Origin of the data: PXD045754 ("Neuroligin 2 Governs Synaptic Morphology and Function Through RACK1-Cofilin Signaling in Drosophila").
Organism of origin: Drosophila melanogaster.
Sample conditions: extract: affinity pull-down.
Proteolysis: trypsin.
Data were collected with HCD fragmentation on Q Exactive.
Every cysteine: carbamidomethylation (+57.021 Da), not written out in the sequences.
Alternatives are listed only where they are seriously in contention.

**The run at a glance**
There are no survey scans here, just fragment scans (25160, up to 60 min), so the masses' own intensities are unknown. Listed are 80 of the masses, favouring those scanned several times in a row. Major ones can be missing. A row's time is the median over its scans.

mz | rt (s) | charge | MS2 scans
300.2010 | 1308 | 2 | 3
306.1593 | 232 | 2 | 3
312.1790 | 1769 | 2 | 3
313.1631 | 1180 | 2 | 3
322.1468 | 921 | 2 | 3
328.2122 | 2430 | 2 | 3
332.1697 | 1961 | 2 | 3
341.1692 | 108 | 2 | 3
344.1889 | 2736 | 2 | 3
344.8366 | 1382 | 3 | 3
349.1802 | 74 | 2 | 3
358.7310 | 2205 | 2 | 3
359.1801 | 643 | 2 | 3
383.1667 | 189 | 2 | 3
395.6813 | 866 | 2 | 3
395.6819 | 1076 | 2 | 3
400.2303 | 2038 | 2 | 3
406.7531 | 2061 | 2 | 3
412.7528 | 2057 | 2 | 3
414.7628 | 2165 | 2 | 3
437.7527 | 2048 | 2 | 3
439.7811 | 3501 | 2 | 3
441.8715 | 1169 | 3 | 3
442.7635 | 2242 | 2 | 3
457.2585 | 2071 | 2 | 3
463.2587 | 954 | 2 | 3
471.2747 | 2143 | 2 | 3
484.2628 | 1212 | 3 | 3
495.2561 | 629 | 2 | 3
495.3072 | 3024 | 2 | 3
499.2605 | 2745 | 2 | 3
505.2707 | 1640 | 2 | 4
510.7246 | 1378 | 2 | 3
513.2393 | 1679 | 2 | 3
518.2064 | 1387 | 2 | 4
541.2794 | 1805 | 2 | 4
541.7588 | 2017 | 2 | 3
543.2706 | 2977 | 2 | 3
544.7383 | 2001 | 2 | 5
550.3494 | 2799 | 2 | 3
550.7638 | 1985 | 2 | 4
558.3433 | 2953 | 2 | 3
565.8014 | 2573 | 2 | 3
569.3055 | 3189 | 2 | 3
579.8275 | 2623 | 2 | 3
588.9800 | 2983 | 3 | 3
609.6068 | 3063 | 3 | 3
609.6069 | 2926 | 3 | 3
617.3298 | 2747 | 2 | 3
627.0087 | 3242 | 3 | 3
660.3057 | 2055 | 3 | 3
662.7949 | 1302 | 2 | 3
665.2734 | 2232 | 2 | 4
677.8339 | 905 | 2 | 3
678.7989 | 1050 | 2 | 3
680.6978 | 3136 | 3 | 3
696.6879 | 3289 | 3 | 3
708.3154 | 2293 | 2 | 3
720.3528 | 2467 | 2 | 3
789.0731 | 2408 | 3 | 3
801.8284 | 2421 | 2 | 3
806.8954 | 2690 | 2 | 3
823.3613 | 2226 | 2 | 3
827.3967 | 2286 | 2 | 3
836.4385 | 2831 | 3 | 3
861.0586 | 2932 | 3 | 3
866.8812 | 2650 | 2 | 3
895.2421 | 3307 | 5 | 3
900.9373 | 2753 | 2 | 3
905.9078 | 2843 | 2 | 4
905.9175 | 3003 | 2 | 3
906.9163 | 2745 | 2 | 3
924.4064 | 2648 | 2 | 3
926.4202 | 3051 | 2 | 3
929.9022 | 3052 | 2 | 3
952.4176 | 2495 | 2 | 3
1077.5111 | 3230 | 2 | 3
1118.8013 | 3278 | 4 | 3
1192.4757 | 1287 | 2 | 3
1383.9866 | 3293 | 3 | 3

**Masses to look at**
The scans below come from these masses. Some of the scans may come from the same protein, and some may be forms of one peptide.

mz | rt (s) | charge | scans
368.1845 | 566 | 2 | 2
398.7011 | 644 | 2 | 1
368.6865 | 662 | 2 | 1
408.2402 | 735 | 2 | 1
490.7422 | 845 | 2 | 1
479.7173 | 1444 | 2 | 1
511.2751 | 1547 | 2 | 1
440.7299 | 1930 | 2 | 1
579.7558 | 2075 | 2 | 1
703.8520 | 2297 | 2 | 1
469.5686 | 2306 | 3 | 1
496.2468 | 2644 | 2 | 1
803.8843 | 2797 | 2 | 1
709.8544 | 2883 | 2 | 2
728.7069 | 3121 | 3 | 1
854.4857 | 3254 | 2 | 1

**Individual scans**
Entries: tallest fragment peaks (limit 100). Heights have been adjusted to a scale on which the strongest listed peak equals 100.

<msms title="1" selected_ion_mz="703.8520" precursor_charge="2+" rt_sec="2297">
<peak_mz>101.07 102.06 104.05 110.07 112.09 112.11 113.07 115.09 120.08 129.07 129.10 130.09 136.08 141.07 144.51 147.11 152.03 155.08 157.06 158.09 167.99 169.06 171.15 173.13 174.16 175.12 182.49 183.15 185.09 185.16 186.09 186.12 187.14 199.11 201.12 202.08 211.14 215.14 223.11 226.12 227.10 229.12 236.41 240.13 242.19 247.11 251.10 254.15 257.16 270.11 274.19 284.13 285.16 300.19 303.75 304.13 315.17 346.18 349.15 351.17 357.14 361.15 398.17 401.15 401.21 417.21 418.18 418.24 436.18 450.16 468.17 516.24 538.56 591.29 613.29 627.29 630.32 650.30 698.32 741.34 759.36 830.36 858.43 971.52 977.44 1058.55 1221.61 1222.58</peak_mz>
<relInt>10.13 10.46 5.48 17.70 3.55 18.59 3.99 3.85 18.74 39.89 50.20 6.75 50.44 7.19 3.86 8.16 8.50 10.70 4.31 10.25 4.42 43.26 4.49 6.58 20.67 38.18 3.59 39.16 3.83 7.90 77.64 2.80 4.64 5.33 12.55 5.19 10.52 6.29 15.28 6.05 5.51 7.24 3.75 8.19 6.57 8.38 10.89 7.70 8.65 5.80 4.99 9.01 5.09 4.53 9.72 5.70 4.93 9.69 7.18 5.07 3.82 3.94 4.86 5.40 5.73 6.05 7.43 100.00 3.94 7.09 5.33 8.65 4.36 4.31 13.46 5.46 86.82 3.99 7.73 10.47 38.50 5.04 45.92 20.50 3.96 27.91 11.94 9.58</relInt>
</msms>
Assignments: {"101.07": "imm(Q)", "102.06": "imm(E)", "112.09": "imm(R-NH3)", "136.08": "imm(Y)", "158.09": "a2", "169.06": "b2-NH3", "173.13": "int(SL-CO)", "175.12": "y1", "186.09": "b2", "199.11": "int(EP-CO)", "201.12": "int(SL)", "223.11": "int(YS-CO)", "227.10": "int(EP)", "229.12": "int(VE)", "251.10": "int(YS)", "257.16": "y2-NH3", "270.11": "int(PDG)", "274.19": "y2", "300.19": "int(SLV)", "349.15": "b3", "357.14": "int(PDGS)", "401.21": "y4-NH3", "418.18": "b4-H2O", "418.24": "y4", "436.18": "b4", "516.24": "y5-NH3", "613.29": "y6-NH3", "630.32": "y6", "741.34": "y7-H2O", "759.36": "y7", "858.43": "y8", "971.52": "y9", "1058.55": "y10", "1221.61": "y11"}
ID: GQYSLVEPDGSVR
Certainty: 99%
From: GEO11286p1 (CG7072, Q5U126)

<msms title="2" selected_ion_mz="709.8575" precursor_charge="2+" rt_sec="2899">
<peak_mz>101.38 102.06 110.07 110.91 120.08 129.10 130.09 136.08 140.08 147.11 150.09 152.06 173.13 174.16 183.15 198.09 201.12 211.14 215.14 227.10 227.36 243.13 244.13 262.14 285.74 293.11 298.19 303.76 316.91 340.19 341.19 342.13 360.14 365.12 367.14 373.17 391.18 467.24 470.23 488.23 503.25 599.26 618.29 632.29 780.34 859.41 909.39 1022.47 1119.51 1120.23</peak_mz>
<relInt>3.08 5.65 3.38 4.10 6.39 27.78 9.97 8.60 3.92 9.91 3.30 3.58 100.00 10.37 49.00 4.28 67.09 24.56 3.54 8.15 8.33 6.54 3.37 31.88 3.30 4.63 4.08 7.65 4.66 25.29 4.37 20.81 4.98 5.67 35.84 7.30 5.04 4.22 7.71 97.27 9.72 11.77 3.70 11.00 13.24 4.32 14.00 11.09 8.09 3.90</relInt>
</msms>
Assignments: {"102.06": "imm(E)", "129.10": "y1-H2O", "130.09": "y1-NH3", "136.08": "imm(Y)", "147.11": "y1", "173.13": "a2", "183.15": "int(PL-CO)", "201.12": "b2", "211.14": "int(PL)", "215.14": "int(LE-CO)", "227.10": "int(EP)", "243.13": "int(LE)", "244.13": "y2-H2O", "262.14": "y2", "293.11": "int(EY)", "340.19": "int(PLE)", "342.13": "int(PED)", "373.17": "y3-H2O", "391.18": "y3", "470.23": "y4-H2O", "488.23": "y4", "503.25": "int(PLEY)", "599.26": "y5-H2O", "632.29": "int(PLEYE)", "780.34": "y6", "909.39": "y7", "1022.47": "y8", "1119.51": "y9"}
ID: SLVPLEYEPEDK
Certainty: 99%
From: Mf5 protein (Mf, Q9VFC7)

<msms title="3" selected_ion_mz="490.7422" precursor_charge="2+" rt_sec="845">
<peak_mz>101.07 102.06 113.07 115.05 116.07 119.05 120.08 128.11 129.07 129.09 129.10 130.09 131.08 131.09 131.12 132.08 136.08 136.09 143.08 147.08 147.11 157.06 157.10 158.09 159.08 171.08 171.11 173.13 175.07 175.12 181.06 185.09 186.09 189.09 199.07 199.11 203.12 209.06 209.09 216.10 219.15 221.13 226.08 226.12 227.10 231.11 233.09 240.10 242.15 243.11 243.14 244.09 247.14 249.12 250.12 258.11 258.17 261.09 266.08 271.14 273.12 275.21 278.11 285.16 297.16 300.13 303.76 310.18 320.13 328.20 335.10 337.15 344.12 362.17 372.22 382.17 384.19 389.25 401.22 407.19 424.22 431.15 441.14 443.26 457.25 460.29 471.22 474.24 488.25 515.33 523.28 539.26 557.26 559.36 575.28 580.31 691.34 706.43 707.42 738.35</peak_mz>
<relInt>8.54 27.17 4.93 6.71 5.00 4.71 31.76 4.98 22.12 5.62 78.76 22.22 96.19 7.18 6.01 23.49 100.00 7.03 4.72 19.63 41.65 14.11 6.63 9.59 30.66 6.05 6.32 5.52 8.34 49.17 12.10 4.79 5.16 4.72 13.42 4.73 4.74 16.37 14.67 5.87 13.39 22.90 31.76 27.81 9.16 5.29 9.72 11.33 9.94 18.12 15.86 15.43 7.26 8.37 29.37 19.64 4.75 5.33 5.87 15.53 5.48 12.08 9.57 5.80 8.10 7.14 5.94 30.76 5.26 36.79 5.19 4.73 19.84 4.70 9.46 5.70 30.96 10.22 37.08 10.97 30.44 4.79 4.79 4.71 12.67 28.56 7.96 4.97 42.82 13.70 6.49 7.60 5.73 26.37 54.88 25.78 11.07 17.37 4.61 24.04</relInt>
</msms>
Assignments: {"101.07": "imm(Q)", "129.10": "y1-H2O", "130.09": "y1-NH3", "131.08": "a2", "136.08": "imm(Y)", "147.11": "y1", "159.08": "b2", "271.14": "int(GVN)", "273.12": "b3", "285.16": "int(QGV)", "300.13": "int(NQG)", "310.18": "y2", "407.19": "y3-NH3", "424.22": "y3", "523.28": "y4", "539.26": "b6-H2O", "557.26": "b6", "580.31": "y5", "691.34": "y6-NH3"}
ID: SANQGVNYK
Certainty: 99%
From: 1,4-alpha-glucan branching enzyme (AGBE-RA, U3NIM6)

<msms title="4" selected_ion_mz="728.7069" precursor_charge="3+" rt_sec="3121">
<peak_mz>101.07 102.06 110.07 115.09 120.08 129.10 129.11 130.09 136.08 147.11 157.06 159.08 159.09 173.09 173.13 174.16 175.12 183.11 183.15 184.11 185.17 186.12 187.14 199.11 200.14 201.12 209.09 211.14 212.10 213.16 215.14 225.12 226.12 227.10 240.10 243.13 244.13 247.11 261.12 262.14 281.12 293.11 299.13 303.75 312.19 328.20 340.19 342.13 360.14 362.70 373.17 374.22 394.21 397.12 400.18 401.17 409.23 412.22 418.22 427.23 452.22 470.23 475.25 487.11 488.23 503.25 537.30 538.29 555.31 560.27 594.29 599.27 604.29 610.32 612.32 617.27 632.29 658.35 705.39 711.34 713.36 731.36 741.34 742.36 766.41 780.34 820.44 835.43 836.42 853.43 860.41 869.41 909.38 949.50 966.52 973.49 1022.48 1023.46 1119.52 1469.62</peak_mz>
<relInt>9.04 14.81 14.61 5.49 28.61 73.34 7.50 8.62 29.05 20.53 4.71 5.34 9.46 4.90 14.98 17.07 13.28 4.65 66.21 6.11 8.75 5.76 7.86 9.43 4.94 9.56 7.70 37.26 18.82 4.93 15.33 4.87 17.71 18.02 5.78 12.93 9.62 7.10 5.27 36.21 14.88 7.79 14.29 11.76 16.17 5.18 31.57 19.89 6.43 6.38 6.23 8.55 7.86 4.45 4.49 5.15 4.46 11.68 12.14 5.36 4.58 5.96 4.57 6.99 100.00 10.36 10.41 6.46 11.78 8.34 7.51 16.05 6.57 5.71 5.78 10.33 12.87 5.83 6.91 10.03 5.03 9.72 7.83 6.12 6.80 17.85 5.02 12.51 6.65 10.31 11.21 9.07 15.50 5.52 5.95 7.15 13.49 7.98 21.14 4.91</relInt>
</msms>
Compared with scan 2, this peptide measures about 765.40 Da heavier. Shared peaks include scan 2's y1, y2, y4, y6, y7, y8 and y9. Shifted by that mass: scan 2's b2 to 966.52 (b9 here).
Assignments: {"102.06": "imm(E)", "129.10": "y1-H2O", "130.09": "y1-NH3", "136.08": "imm(Y)", "147.11": "y1", "226.12": "b2-H2O", "227.10": "b2-NH3", "244.13": "b2", "262.14": "y2", "281.12": "int(PNS-H2O)", "299.13": "int(PNS)", "312.19": "int(PLT)", "340.19": "int(PLE)", "342.13": "int(PED)", "373.17": "y3-H2O", "400.18": "int(TPNS)", "412.22": "int(PNSL)", "418.22": "b8-H2O²⁺", "427.23": "b8²⁺", "470.23": "y4-H2O", "475.25": "b9-NH3²⁺", "488.23": "y4", "503.25": "int(PLEY)", "537.30": "b5-H2O", "538.29": "b5-NH3", "555.31": "b5", "560.27": "y9²⁺", "599.27": "y5-H2O", "610.32": "int(PLTPNS)", "617.27": "y5", "632.29": "int(PLEYE)", "766.41": "b7", "780.34": "y6", "835.43": "b8-H2O", "836.42": "b8-NH3", "909.38": "y7", "949.50": "b9-NH3", "966.52": "b9", "1022.48": "y8", "1119.52": "y9"}
ID: DKPLTPNSLVPLEYEPEDK
Certainty: 99%
From: Mf5 protein (Mf, Q9VFC7)

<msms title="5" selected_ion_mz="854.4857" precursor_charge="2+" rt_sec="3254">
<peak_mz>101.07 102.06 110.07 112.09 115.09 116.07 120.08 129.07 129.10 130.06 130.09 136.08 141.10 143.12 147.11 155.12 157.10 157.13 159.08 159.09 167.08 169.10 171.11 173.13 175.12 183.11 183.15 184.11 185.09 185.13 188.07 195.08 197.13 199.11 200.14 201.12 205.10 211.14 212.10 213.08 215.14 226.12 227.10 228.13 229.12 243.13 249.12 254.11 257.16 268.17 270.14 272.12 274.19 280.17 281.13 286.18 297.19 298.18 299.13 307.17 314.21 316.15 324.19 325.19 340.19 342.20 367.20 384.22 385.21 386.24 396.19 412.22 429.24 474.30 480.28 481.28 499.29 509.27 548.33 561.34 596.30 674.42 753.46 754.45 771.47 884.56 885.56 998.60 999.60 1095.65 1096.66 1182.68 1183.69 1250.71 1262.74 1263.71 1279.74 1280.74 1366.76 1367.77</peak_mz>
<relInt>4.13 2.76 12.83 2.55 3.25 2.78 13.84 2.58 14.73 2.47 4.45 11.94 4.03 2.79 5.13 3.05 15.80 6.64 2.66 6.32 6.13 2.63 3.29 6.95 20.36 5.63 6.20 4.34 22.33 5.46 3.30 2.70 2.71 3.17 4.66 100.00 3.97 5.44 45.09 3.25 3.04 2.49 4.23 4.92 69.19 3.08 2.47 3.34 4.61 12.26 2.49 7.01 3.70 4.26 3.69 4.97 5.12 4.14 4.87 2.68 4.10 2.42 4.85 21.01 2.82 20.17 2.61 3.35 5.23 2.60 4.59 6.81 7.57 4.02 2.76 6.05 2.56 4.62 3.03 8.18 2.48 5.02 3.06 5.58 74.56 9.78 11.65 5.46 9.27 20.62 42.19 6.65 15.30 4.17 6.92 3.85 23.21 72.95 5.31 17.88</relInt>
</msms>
Assignments: {"112.09": "imm(R-NH3)", "157.10": "int(SP-CO)", "167.08": "int(SP-H2O)", "175.12": "y1", "183.15": "int(LP-CO)", "184.11": "int(PN-CO)", "185.09": "int(SP)", "200.14": "int(NL-CO)", "201.12": "a2", "211.14": "int(LP)", "212.10": "int(PN)", "228.13": "int(NL)", "229.12": "b2", "254.11": "int(SPS-H2O)", "257.16": "y2-NH3", "272.12": "int(SPS)", "274.19": "y2", "280.17": "int(LSP-H2O)", "281.13": "int(SPN-H2O)", "298.18": "int(LSP)", "299.13": "int(SPN)", "314.21": "a3", "324.19": "b3-H2O", "325.19": "int(PNL)", "342.20": "b3", "385.21": "int(LSPS)", "396.19": "int(PSPN)", "412.22": "int(SPNL)", "429.24": "b4", "474.30": "y4", "509.27": "int(PSPNL)", "548.33": "y10²⁺", "561.34": "y5", "674.42": "y6", "753.46": "y7-H2O", "754.45": "y7-NH3", "771.47": "y7", "884.56": "y8", "998.60": "y9", "1095.65": "y10", "1182.68": "y11", "1279.74": "y12", "1366.76": "y13"}
ID: DLLSPSPNLPISSIVR
Certainty: 99%
From: Mf5 protein (Mf, Q9VFC7)

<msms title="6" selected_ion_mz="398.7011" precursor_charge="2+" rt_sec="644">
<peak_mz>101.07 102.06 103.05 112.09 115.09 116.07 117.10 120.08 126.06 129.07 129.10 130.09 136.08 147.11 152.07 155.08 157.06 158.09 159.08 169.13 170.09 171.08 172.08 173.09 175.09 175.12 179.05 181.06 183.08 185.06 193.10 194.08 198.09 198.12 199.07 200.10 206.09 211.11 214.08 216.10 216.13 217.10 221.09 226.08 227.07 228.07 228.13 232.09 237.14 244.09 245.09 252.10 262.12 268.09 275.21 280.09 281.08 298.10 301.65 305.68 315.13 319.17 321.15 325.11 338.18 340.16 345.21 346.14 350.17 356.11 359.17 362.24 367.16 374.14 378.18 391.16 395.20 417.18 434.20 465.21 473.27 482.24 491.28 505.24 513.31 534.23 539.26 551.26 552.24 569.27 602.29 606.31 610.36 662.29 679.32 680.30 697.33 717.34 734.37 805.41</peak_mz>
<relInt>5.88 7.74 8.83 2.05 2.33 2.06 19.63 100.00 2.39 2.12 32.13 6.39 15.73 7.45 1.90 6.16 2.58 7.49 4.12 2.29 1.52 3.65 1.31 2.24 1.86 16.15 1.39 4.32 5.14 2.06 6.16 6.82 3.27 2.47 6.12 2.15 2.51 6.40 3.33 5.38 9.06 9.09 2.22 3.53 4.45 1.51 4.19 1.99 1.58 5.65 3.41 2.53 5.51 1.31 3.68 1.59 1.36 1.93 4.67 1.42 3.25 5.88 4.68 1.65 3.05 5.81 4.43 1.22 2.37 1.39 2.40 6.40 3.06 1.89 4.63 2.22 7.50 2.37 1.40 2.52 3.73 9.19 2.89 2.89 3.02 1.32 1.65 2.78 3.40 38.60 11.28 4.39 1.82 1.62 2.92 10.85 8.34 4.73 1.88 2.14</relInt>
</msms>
Assignments: {"101.07": "imm(Q)", "112.09": "imm(R-NH3)", "136.08": "imm(Y)", "158.09": "y1-NH3", "175.12": "y1", "211.11": "b2-NH3", "214.08": "int(SSG-H2O)", "228.13": "b2", "232.09": "int(SSG)", "321.15": "y2-NH3", "338.18": "y2", "340.16": "y6-H2O²⁺", "378.18": "y3-NH3", "395.20": "y3", "465.21": "y4-NH3", "482.24": "y4", "551.26": "y5-H2O", "552.24": "y5-NH3", "569.27": "y5", "679.32": "y6-H2O", "680.30": "y6-NH3", "697.33": "y6"}
ID: VQSSGYR
Certainty: 99%
From: Mf5 protein (Mf, Q9VFC7)

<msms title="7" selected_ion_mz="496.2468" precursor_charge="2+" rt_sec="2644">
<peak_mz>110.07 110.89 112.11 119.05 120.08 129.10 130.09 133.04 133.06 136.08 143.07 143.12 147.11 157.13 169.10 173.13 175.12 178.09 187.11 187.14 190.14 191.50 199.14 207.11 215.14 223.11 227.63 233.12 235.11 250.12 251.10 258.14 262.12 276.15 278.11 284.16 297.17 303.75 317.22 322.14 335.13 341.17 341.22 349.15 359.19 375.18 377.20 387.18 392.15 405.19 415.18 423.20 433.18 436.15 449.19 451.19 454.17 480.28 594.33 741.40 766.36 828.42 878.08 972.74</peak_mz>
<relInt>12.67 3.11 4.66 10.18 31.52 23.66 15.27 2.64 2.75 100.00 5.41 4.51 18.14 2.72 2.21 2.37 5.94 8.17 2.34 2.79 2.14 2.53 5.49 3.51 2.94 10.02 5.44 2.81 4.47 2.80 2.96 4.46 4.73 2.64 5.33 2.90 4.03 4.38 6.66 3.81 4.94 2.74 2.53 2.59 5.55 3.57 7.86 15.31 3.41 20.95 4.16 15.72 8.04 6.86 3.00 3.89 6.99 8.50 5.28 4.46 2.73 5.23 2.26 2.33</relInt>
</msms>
Assignments: {"120.08": "imm(F)", "129.10": "y1-H2O", "130.09": "y1-NH3", "136.08": "imm(Y)", "147.11": "y1", "207.11": "int(SF-CO)", "223.11": "a2", "235.11": "int(SF)", "250.12": "int(NY-CO)", "251.10": "b2", "262.12": "int(FN)", "278.11": "int(NY)", "317.22": "y3", "335.13": "int(NYG)", "480.28": "y4", "594.33": "y5", "741.40": "y6", "828.42": "y7"}
ID: YSFNYGIK
Certainty: 99%
From: GEO11286p1 (CG7072, Q5U126)

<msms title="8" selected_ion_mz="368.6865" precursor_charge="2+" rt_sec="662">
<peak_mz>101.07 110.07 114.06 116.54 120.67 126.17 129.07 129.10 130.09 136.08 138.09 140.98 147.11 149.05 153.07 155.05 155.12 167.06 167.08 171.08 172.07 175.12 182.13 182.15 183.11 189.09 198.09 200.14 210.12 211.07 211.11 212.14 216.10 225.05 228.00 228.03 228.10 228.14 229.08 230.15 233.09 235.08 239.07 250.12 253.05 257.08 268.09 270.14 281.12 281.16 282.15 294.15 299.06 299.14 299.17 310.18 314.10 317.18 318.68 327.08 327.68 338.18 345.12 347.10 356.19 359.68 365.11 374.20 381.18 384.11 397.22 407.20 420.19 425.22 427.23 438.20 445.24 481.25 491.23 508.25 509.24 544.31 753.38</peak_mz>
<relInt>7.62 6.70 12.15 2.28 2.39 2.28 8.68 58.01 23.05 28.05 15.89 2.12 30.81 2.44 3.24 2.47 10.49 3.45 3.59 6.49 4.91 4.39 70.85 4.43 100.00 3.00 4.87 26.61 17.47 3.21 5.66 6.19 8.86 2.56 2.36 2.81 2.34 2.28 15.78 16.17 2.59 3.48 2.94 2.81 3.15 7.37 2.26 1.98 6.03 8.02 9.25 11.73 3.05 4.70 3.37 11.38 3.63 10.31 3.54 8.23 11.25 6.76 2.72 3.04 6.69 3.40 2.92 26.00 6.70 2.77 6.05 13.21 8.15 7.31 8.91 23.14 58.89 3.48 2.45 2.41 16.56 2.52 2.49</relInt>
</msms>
Assignments: {"101.07": "a1", "129.10": "y1-H2O", "130.09": "y1-NH3", "147.11": "y1", "198.09": "int(AGS-H2O)", "200.14": "a2", "210.12": "b2-H2O", "211.11": "b2-NH3", "216.10": "int(AGS)", "228.14": "b2", "230.15": "y2-CH4SO", "281.16": "b3-H2O", "282.15": "b3-NH3", "294.15": "y2", "299.17": "b3", "317.18": "y3-CH4SO", "338.18": "b4-H2O", "356.19": "b4", "359.68": "prec-H2O²⁺", "374.20": "y4-CH4SO", "381.18": "y3", "420.19": "y4-H2O", "425.22": "b5-H2O", "438.20": "y4", "445.24": "y5-CH4SO", "491.23": "y5-H2O", "509.24": "y5", "544.31": "y6-CH4SO"}
ID: QVAGSM[Oxidation]K
Certainty: 99%
From: ATP synthase subunit alpha, mitochondrial (blw, P35381)

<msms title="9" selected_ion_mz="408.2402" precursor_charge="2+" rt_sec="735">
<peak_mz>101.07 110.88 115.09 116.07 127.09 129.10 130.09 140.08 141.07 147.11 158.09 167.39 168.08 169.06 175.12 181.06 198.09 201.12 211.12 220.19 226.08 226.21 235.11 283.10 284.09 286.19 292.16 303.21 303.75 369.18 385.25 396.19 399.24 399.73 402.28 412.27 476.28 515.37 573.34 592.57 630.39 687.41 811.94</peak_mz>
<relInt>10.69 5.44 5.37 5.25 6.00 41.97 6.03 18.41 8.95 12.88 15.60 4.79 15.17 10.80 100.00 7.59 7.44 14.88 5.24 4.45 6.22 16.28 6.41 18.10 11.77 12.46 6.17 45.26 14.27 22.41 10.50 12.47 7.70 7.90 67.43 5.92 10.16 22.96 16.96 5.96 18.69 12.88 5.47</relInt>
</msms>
Assignments: {"101.07": "a1", "158.09": "a2", "168.08": "b2-H2O", "169.06": "b2-NH3", "175.12": "y1", "283.10": "b3-H2O", "284.09": "b3-NH3", "286.19": "y2-NH3", "303.21": "y2", "385.25": "y3-NH3", "396.19": "b4-H2O", "399.24": "prec-H2O²⁺", "399.73": "prec-NH3²⁺", "402.28": "y3", "515.37": "y4", "630.39": "y5", "687.41": "y6"}
ID: QGDIVKR
Certainty: 99%
From: ATP synthase subunit alpha, mitochondrial (blw, P35381)

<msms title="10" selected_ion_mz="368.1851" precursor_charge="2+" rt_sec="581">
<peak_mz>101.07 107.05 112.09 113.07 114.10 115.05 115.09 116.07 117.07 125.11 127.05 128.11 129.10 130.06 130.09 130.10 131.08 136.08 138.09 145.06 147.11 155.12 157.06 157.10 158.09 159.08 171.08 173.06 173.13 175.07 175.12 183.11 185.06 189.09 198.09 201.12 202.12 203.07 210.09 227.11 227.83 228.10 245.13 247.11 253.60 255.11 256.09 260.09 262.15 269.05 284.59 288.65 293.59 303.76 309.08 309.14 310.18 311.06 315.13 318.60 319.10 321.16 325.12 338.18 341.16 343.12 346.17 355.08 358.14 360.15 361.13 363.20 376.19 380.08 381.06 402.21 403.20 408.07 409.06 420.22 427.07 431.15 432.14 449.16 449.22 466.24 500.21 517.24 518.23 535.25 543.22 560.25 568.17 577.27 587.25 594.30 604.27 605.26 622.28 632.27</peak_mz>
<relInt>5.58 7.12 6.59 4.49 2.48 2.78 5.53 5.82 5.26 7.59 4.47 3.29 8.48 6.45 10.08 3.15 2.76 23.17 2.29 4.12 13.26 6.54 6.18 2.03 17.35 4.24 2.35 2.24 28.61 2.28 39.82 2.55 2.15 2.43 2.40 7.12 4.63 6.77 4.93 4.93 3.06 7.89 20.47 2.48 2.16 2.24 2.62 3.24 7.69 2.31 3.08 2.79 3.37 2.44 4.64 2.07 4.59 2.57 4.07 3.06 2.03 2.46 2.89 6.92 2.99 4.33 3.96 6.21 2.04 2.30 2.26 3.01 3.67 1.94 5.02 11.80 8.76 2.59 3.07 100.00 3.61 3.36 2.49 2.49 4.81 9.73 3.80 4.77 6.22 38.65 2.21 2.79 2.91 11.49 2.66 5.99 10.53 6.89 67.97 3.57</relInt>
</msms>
Assignments: {"112.09": "imm(R-NH3)", "131.08": "int(GT-CO)", "145.06": "int(DG-CO)", "158.09": "y1-NH3", "159.08": "int(GT)", "171.08": "int(TS-H2O)", "173.06": "int(DG)", "173.13": "a2", "175.07": "int(SD-CO)", "175.12": "y1", "183.11": "b2-H2O", "185.06": "int(SD-H2O)", "189.09": "int(TS)", "201.12": "b2", "203.07": "int(SD)", "245.13": "y2-NH3", "260.09": "int(SDG)", "262.15": "y2", "346.17": "y3-NH3", "361.13": "int(SDGT)", "363.20": "y3", "402.21": "y4-H2O", "403.20": "y4-NH3", "420.22": "y4", "517.24": "y5-H2O", "518.23": "y5-NH3", "535.25": "y5", "604.27": "y6-H2O", "622.28": "y6"}
ID: LSDGTSR
Certainty: 99%
From: Adult cuticle protein 65Aa (Acp65Aa, P91941)

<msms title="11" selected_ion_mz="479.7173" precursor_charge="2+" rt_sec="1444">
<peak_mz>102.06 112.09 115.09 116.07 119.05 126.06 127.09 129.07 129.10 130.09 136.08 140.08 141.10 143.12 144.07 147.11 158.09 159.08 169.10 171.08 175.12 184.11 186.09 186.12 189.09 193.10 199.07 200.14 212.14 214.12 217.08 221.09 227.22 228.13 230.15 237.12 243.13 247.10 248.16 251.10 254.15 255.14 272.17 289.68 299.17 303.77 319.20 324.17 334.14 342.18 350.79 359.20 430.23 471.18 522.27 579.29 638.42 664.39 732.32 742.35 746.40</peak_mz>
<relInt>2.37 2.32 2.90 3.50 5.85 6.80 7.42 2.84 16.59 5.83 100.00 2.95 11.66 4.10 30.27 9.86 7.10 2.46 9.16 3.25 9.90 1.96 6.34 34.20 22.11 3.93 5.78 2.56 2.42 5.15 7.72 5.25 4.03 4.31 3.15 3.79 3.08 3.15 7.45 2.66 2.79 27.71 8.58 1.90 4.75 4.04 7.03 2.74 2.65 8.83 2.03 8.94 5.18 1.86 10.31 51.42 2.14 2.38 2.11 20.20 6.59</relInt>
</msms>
Assignments: {"112.09": "imm(R-NH3)", "136.08": "imm(Y)", "158.09": "y1-NH3", "175.12": "y1", "189.09": "a2", "193.10": "int(YG-CO)", "199.07": "b2-H2O", "217.08": "b2", "221.09": "int(YG)", "251.10": "int(YS)", "255.14": "y2-NH3", "272.17": "y2", "342.18": "y3-NH3", "359.20": "y3", "522.27": "y4", "579.29": "y5", "742.35": "y6"}
ID: DTYGYSPR
Certainty: 99%
From: Mf5 protein (Mf, Q9VFC7)

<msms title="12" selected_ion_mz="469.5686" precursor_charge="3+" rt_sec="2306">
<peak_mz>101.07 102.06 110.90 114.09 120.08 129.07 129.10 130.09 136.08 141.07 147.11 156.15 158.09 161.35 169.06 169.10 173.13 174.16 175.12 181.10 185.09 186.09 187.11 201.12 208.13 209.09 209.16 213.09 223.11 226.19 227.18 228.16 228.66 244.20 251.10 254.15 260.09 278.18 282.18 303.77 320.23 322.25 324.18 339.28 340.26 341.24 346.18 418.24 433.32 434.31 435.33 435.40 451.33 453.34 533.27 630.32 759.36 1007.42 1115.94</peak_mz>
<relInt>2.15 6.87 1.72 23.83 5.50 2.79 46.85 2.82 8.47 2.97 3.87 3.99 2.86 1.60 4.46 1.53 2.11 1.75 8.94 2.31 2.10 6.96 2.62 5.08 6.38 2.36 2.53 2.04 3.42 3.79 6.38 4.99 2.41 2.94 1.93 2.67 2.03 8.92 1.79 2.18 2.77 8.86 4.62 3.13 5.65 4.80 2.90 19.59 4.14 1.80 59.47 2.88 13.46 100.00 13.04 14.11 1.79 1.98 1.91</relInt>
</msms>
The same neutral mass as scan 1, in a different charge state and at about the same time. Shared peaks include that scan's b2, y1, y4, y6 and y7.
Assignments: {"101.07": "imm(Q)", "102.06": "imm(E)", "136.08": "imm(Y)", "158.09": "a2", "169.06": "b2-NH3", "175.12": "y1", "186.09": "b2", "418.24": "y4", "533.27": "y5", "630.32": "y6", "759.36": "y7"}
ID: GQYSLVEPDGSVR
Certainty: 99%
From: GEO11286p1 (CG7072, Q5U126)

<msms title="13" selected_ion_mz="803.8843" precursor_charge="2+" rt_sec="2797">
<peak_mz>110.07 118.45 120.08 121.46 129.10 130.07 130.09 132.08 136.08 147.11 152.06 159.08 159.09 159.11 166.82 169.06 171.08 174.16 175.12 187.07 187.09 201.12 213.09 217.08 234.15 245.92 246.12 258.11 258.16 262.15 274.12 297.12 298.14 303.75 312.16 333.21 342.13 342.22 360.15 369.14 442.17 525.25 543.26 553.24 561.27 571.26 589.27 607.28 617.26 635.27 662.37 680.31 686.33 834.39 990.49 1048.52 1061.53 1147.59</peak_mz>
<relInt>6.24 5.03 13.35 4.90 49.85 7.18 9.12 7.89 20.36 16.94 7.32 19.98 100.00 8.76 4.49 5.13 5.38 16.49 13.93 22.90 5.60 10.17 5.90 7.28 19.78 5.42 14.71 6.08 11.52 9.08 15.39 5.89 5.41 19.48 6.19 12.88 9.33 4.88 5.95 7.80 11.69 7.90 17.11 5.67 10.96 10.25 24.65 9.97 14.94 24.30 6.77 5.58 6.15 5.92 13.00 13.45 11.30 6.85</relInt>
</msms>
Assignments: {"129.10": "y1-H2O", "130.09": "y1-NH3", "147.11": "y1", "159.08": "a2", "159.09": "imm(W)", "169.06": "b2-H2O", "187.07": "b2", "234.15": "y2", "333.21": "y3", "442.17": "b4-H2O", "543.26": "int(WVEQ)", "662.37": "y6", "1048.52": "y9", "1147.59": "y10"}
ID: DASWVEQEETVVSK
Certainty: 99%
From: Dihydropteridine reductase (Dhpr, Q9VSU6)

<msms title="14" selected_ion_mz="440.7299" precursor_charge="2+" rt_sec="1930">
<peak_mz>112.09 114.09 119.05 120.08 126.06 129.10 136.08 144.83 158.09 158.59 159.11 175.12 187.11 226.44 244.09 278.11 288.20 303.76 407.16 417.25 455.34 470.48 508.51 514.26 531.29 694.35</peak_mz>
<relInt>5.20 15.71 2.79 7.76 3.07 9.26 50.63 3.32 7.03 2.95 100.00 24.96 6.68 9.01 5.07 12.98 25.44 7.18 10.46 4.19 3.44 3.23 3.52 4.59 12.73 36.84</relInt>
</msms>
Assignments: {"112.09": "imm(R-NH3)", "136.08": "imm(Y)", "158.09": "y1-NH3", "159.11": "a2", "175.12": "y1", "187.11": "b2", "244.09": "int(NE)", "278.11": "int(YN)", "288.20": "y2", "407.16": "int(YNE)", "417.25": "y3", "514.26": "y4-NH3", "531.29": "y4", "694.35": "y5"}
ID: SVYNELR
Certainty: 99%
From: NADH dehydrogenase [ubiquinone] 1 alpha subcomplex subunit 10, mitochondrial (ND-42, P91929)

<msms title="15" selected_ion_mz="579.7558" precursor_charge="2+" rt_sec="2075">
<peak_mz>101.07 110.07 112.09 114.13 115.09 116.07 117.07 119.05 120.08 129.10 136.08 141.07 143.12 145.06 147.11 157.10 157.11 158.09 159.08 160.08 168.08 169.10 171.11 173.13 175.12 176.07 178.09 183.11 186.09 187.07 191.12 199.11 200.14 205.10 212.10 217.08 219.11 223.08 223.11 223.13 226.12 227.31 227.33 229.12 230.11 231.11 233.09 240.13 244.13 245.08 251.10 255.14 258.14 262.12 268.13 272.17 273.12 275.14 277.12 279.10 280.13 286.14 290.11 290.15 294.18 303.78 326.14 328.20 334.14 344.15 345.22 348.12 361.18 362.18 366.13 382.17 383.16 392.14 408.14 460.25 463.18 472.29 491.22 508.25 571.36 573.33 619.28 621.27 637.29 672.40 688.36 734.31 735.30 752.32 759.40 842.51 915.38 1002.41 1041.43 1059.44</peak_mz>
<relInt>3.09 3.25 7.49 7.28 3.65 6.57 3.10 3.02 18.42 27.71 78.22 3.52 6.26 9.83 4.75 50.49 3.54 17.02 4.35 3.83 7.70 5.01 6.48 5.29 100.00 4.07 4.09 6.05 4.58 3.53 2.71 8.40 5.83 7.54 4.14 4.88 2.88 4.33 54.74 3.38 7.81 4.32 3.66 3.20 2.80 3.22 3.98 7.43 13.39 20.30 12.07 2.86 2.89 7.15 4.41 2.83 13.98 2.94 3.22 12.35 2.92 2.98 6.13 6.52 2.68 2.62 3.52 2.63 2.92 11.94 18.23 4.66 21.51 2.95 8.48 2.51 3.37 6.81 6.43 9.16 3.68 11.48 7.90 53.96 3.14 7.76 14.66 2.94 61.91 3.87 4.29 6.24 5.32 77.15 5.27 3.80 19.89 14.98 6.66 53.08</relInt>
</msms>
Assignments: {"112.09": "imm(R-NH3)", "117.07": "int(GS-CO)", "120.08": "imm(F)", "129.10": "a2", "136.08": "imm(Y)", "145.06": "int(GS)", "157.10": "b2", "157.11": "y1-H2O", "158.09": "y1-NH3", "159.08": "int(AD-CO)", "175.12": "y1", "187.07": "int(AD)", "191.12": "int(FA-CO)", "217.08": "int(DE-CO)", "219.11": "int(FA)", "223.11": "int(SY-CO)", "226.12": "b3-H2O", "233.09": "int(SY-H2O)", "244.13": "b3", "245.08": "int(DE)", "251.10": "int(SY)", "273.12": "y2-NH3", "277.12": "int(EF)", "279.10": "int(YD)", "290.15": "y2", "334.14": "int(FAD)", "344.15": "y3-NH3", "348.12": "int(SYD-H2O)", "361.18": "y3", "366.13": "int(SYD)", "392.14": "int(DEF)", "408.14": "int(YDE)", "463.18": "int(DEFA)", "491.22": "y4-NH3", "508.25": "y4", "619.28": "y5-H2O", "637.29": "y5", "734.31": "y6-H2O", "735.30": "y6-NH3", "752.32": "y6", "915.38": "y7", "1002.41": "y8", "1041.43": "y9-H2O", "1059.44": "y9"}
ID: VGSYDEFADR
Certainty: 99%
From: 1,4-alpha-glucan branching enzyme (AGBE-RA, U3NIM6)

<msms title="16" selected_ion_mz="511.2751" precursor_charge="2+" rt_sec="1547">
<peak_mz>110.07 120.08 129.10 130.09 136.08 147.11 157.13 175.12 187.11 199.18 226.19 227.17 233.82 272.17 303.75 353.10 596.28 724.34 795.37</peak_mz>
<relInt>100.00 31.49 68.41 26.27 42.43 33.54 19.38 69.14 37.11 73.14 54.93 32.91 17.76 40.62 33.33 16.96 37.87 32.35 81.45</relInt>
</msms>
Assignments: {"136.08": "imm(Y)", "175.12": "y1", "199.18": "a2", "227.17": "b2", "596.28": "y5", "724.34": "y6", "795.37": "y7"}
ID: LLAQGNSYR
Certainty: 90%
From: Isoform B of Titin (sls, Q9I7U4-3) (or a close relative)

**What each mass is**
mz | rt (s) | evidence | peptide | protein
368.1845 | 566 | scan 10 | LSDGTSR | Acp65Aa
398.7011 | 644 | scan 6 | VQSSGYR | Mf5 protein (Q9VFC7)
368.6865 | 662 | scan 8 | QVAGSM[Oxidation]K | blw
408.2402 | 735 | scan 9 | QGDIVKR | blw
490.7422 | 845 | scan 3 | SANQGVNYK | AGBE-RA
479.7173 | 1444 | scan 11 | DTYGYSPR | Mf5 protein (Q9VFC7)
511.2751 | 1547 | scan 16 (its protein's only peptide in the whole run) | LLAQGNSYR | sls (or a close relative) (rests on one peptide)
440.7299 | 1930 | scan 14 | SVYNELR | ND-42
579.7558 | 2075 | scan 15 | VGSYDEFADR | AGBE-RA
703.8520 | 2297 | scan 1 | GQYSLVEPDGSVR | GEO11286p1 (Q5U126)
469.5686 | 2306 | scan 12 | GQYSLVEPDGSVR | GEO11286p1 (Q5U126)
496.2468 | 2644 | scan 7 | YSFNYGIK | GEO11286p1 (Q5U126)
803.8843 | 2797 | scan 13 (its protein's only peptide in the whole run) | DASWVEQEETVVSK | Dhpr (rests on one peptide)
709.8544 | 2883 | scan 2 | SLVPLEYEPEDK | Mf5 protein (Q9VFC7)
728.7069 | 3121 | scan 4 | DKPLTPNSLVPLEYEPEDK | Mf5 protein (Q9VFC7)
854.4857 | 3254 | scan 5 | DLLSPSPNLPISSIVR | Mf5 protein (Q9VFC7)

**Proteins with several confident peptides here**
- Scans 1, 7 and 12: 2 peptides of GEO11286p1 (CG7072, Q5U126). These scans cover residues 52-59 and 80-92 of its 138 residues.
- Scans 2, 4, 5, 6 and 11: 5 peptides of Mf5 protein (Mf, Q9VFC7). These scans cover residues 70-76, 83-90, 135-153 and 294-309 of its 365 residues.
- Scans 3 and 15: 2 peptides of 1,4-alpha-glucan branching enzyme (AGBE-RA, U3NIM6). These scans cover residues 188-196 and 237-246 of its 724 residues.
- Scans 8 and 9: 2 peptides of ATP synthase subunit alpha, mitochondrial (blw, P35381). These scans cover residues 126-132 and 427-433 of its 552 residues.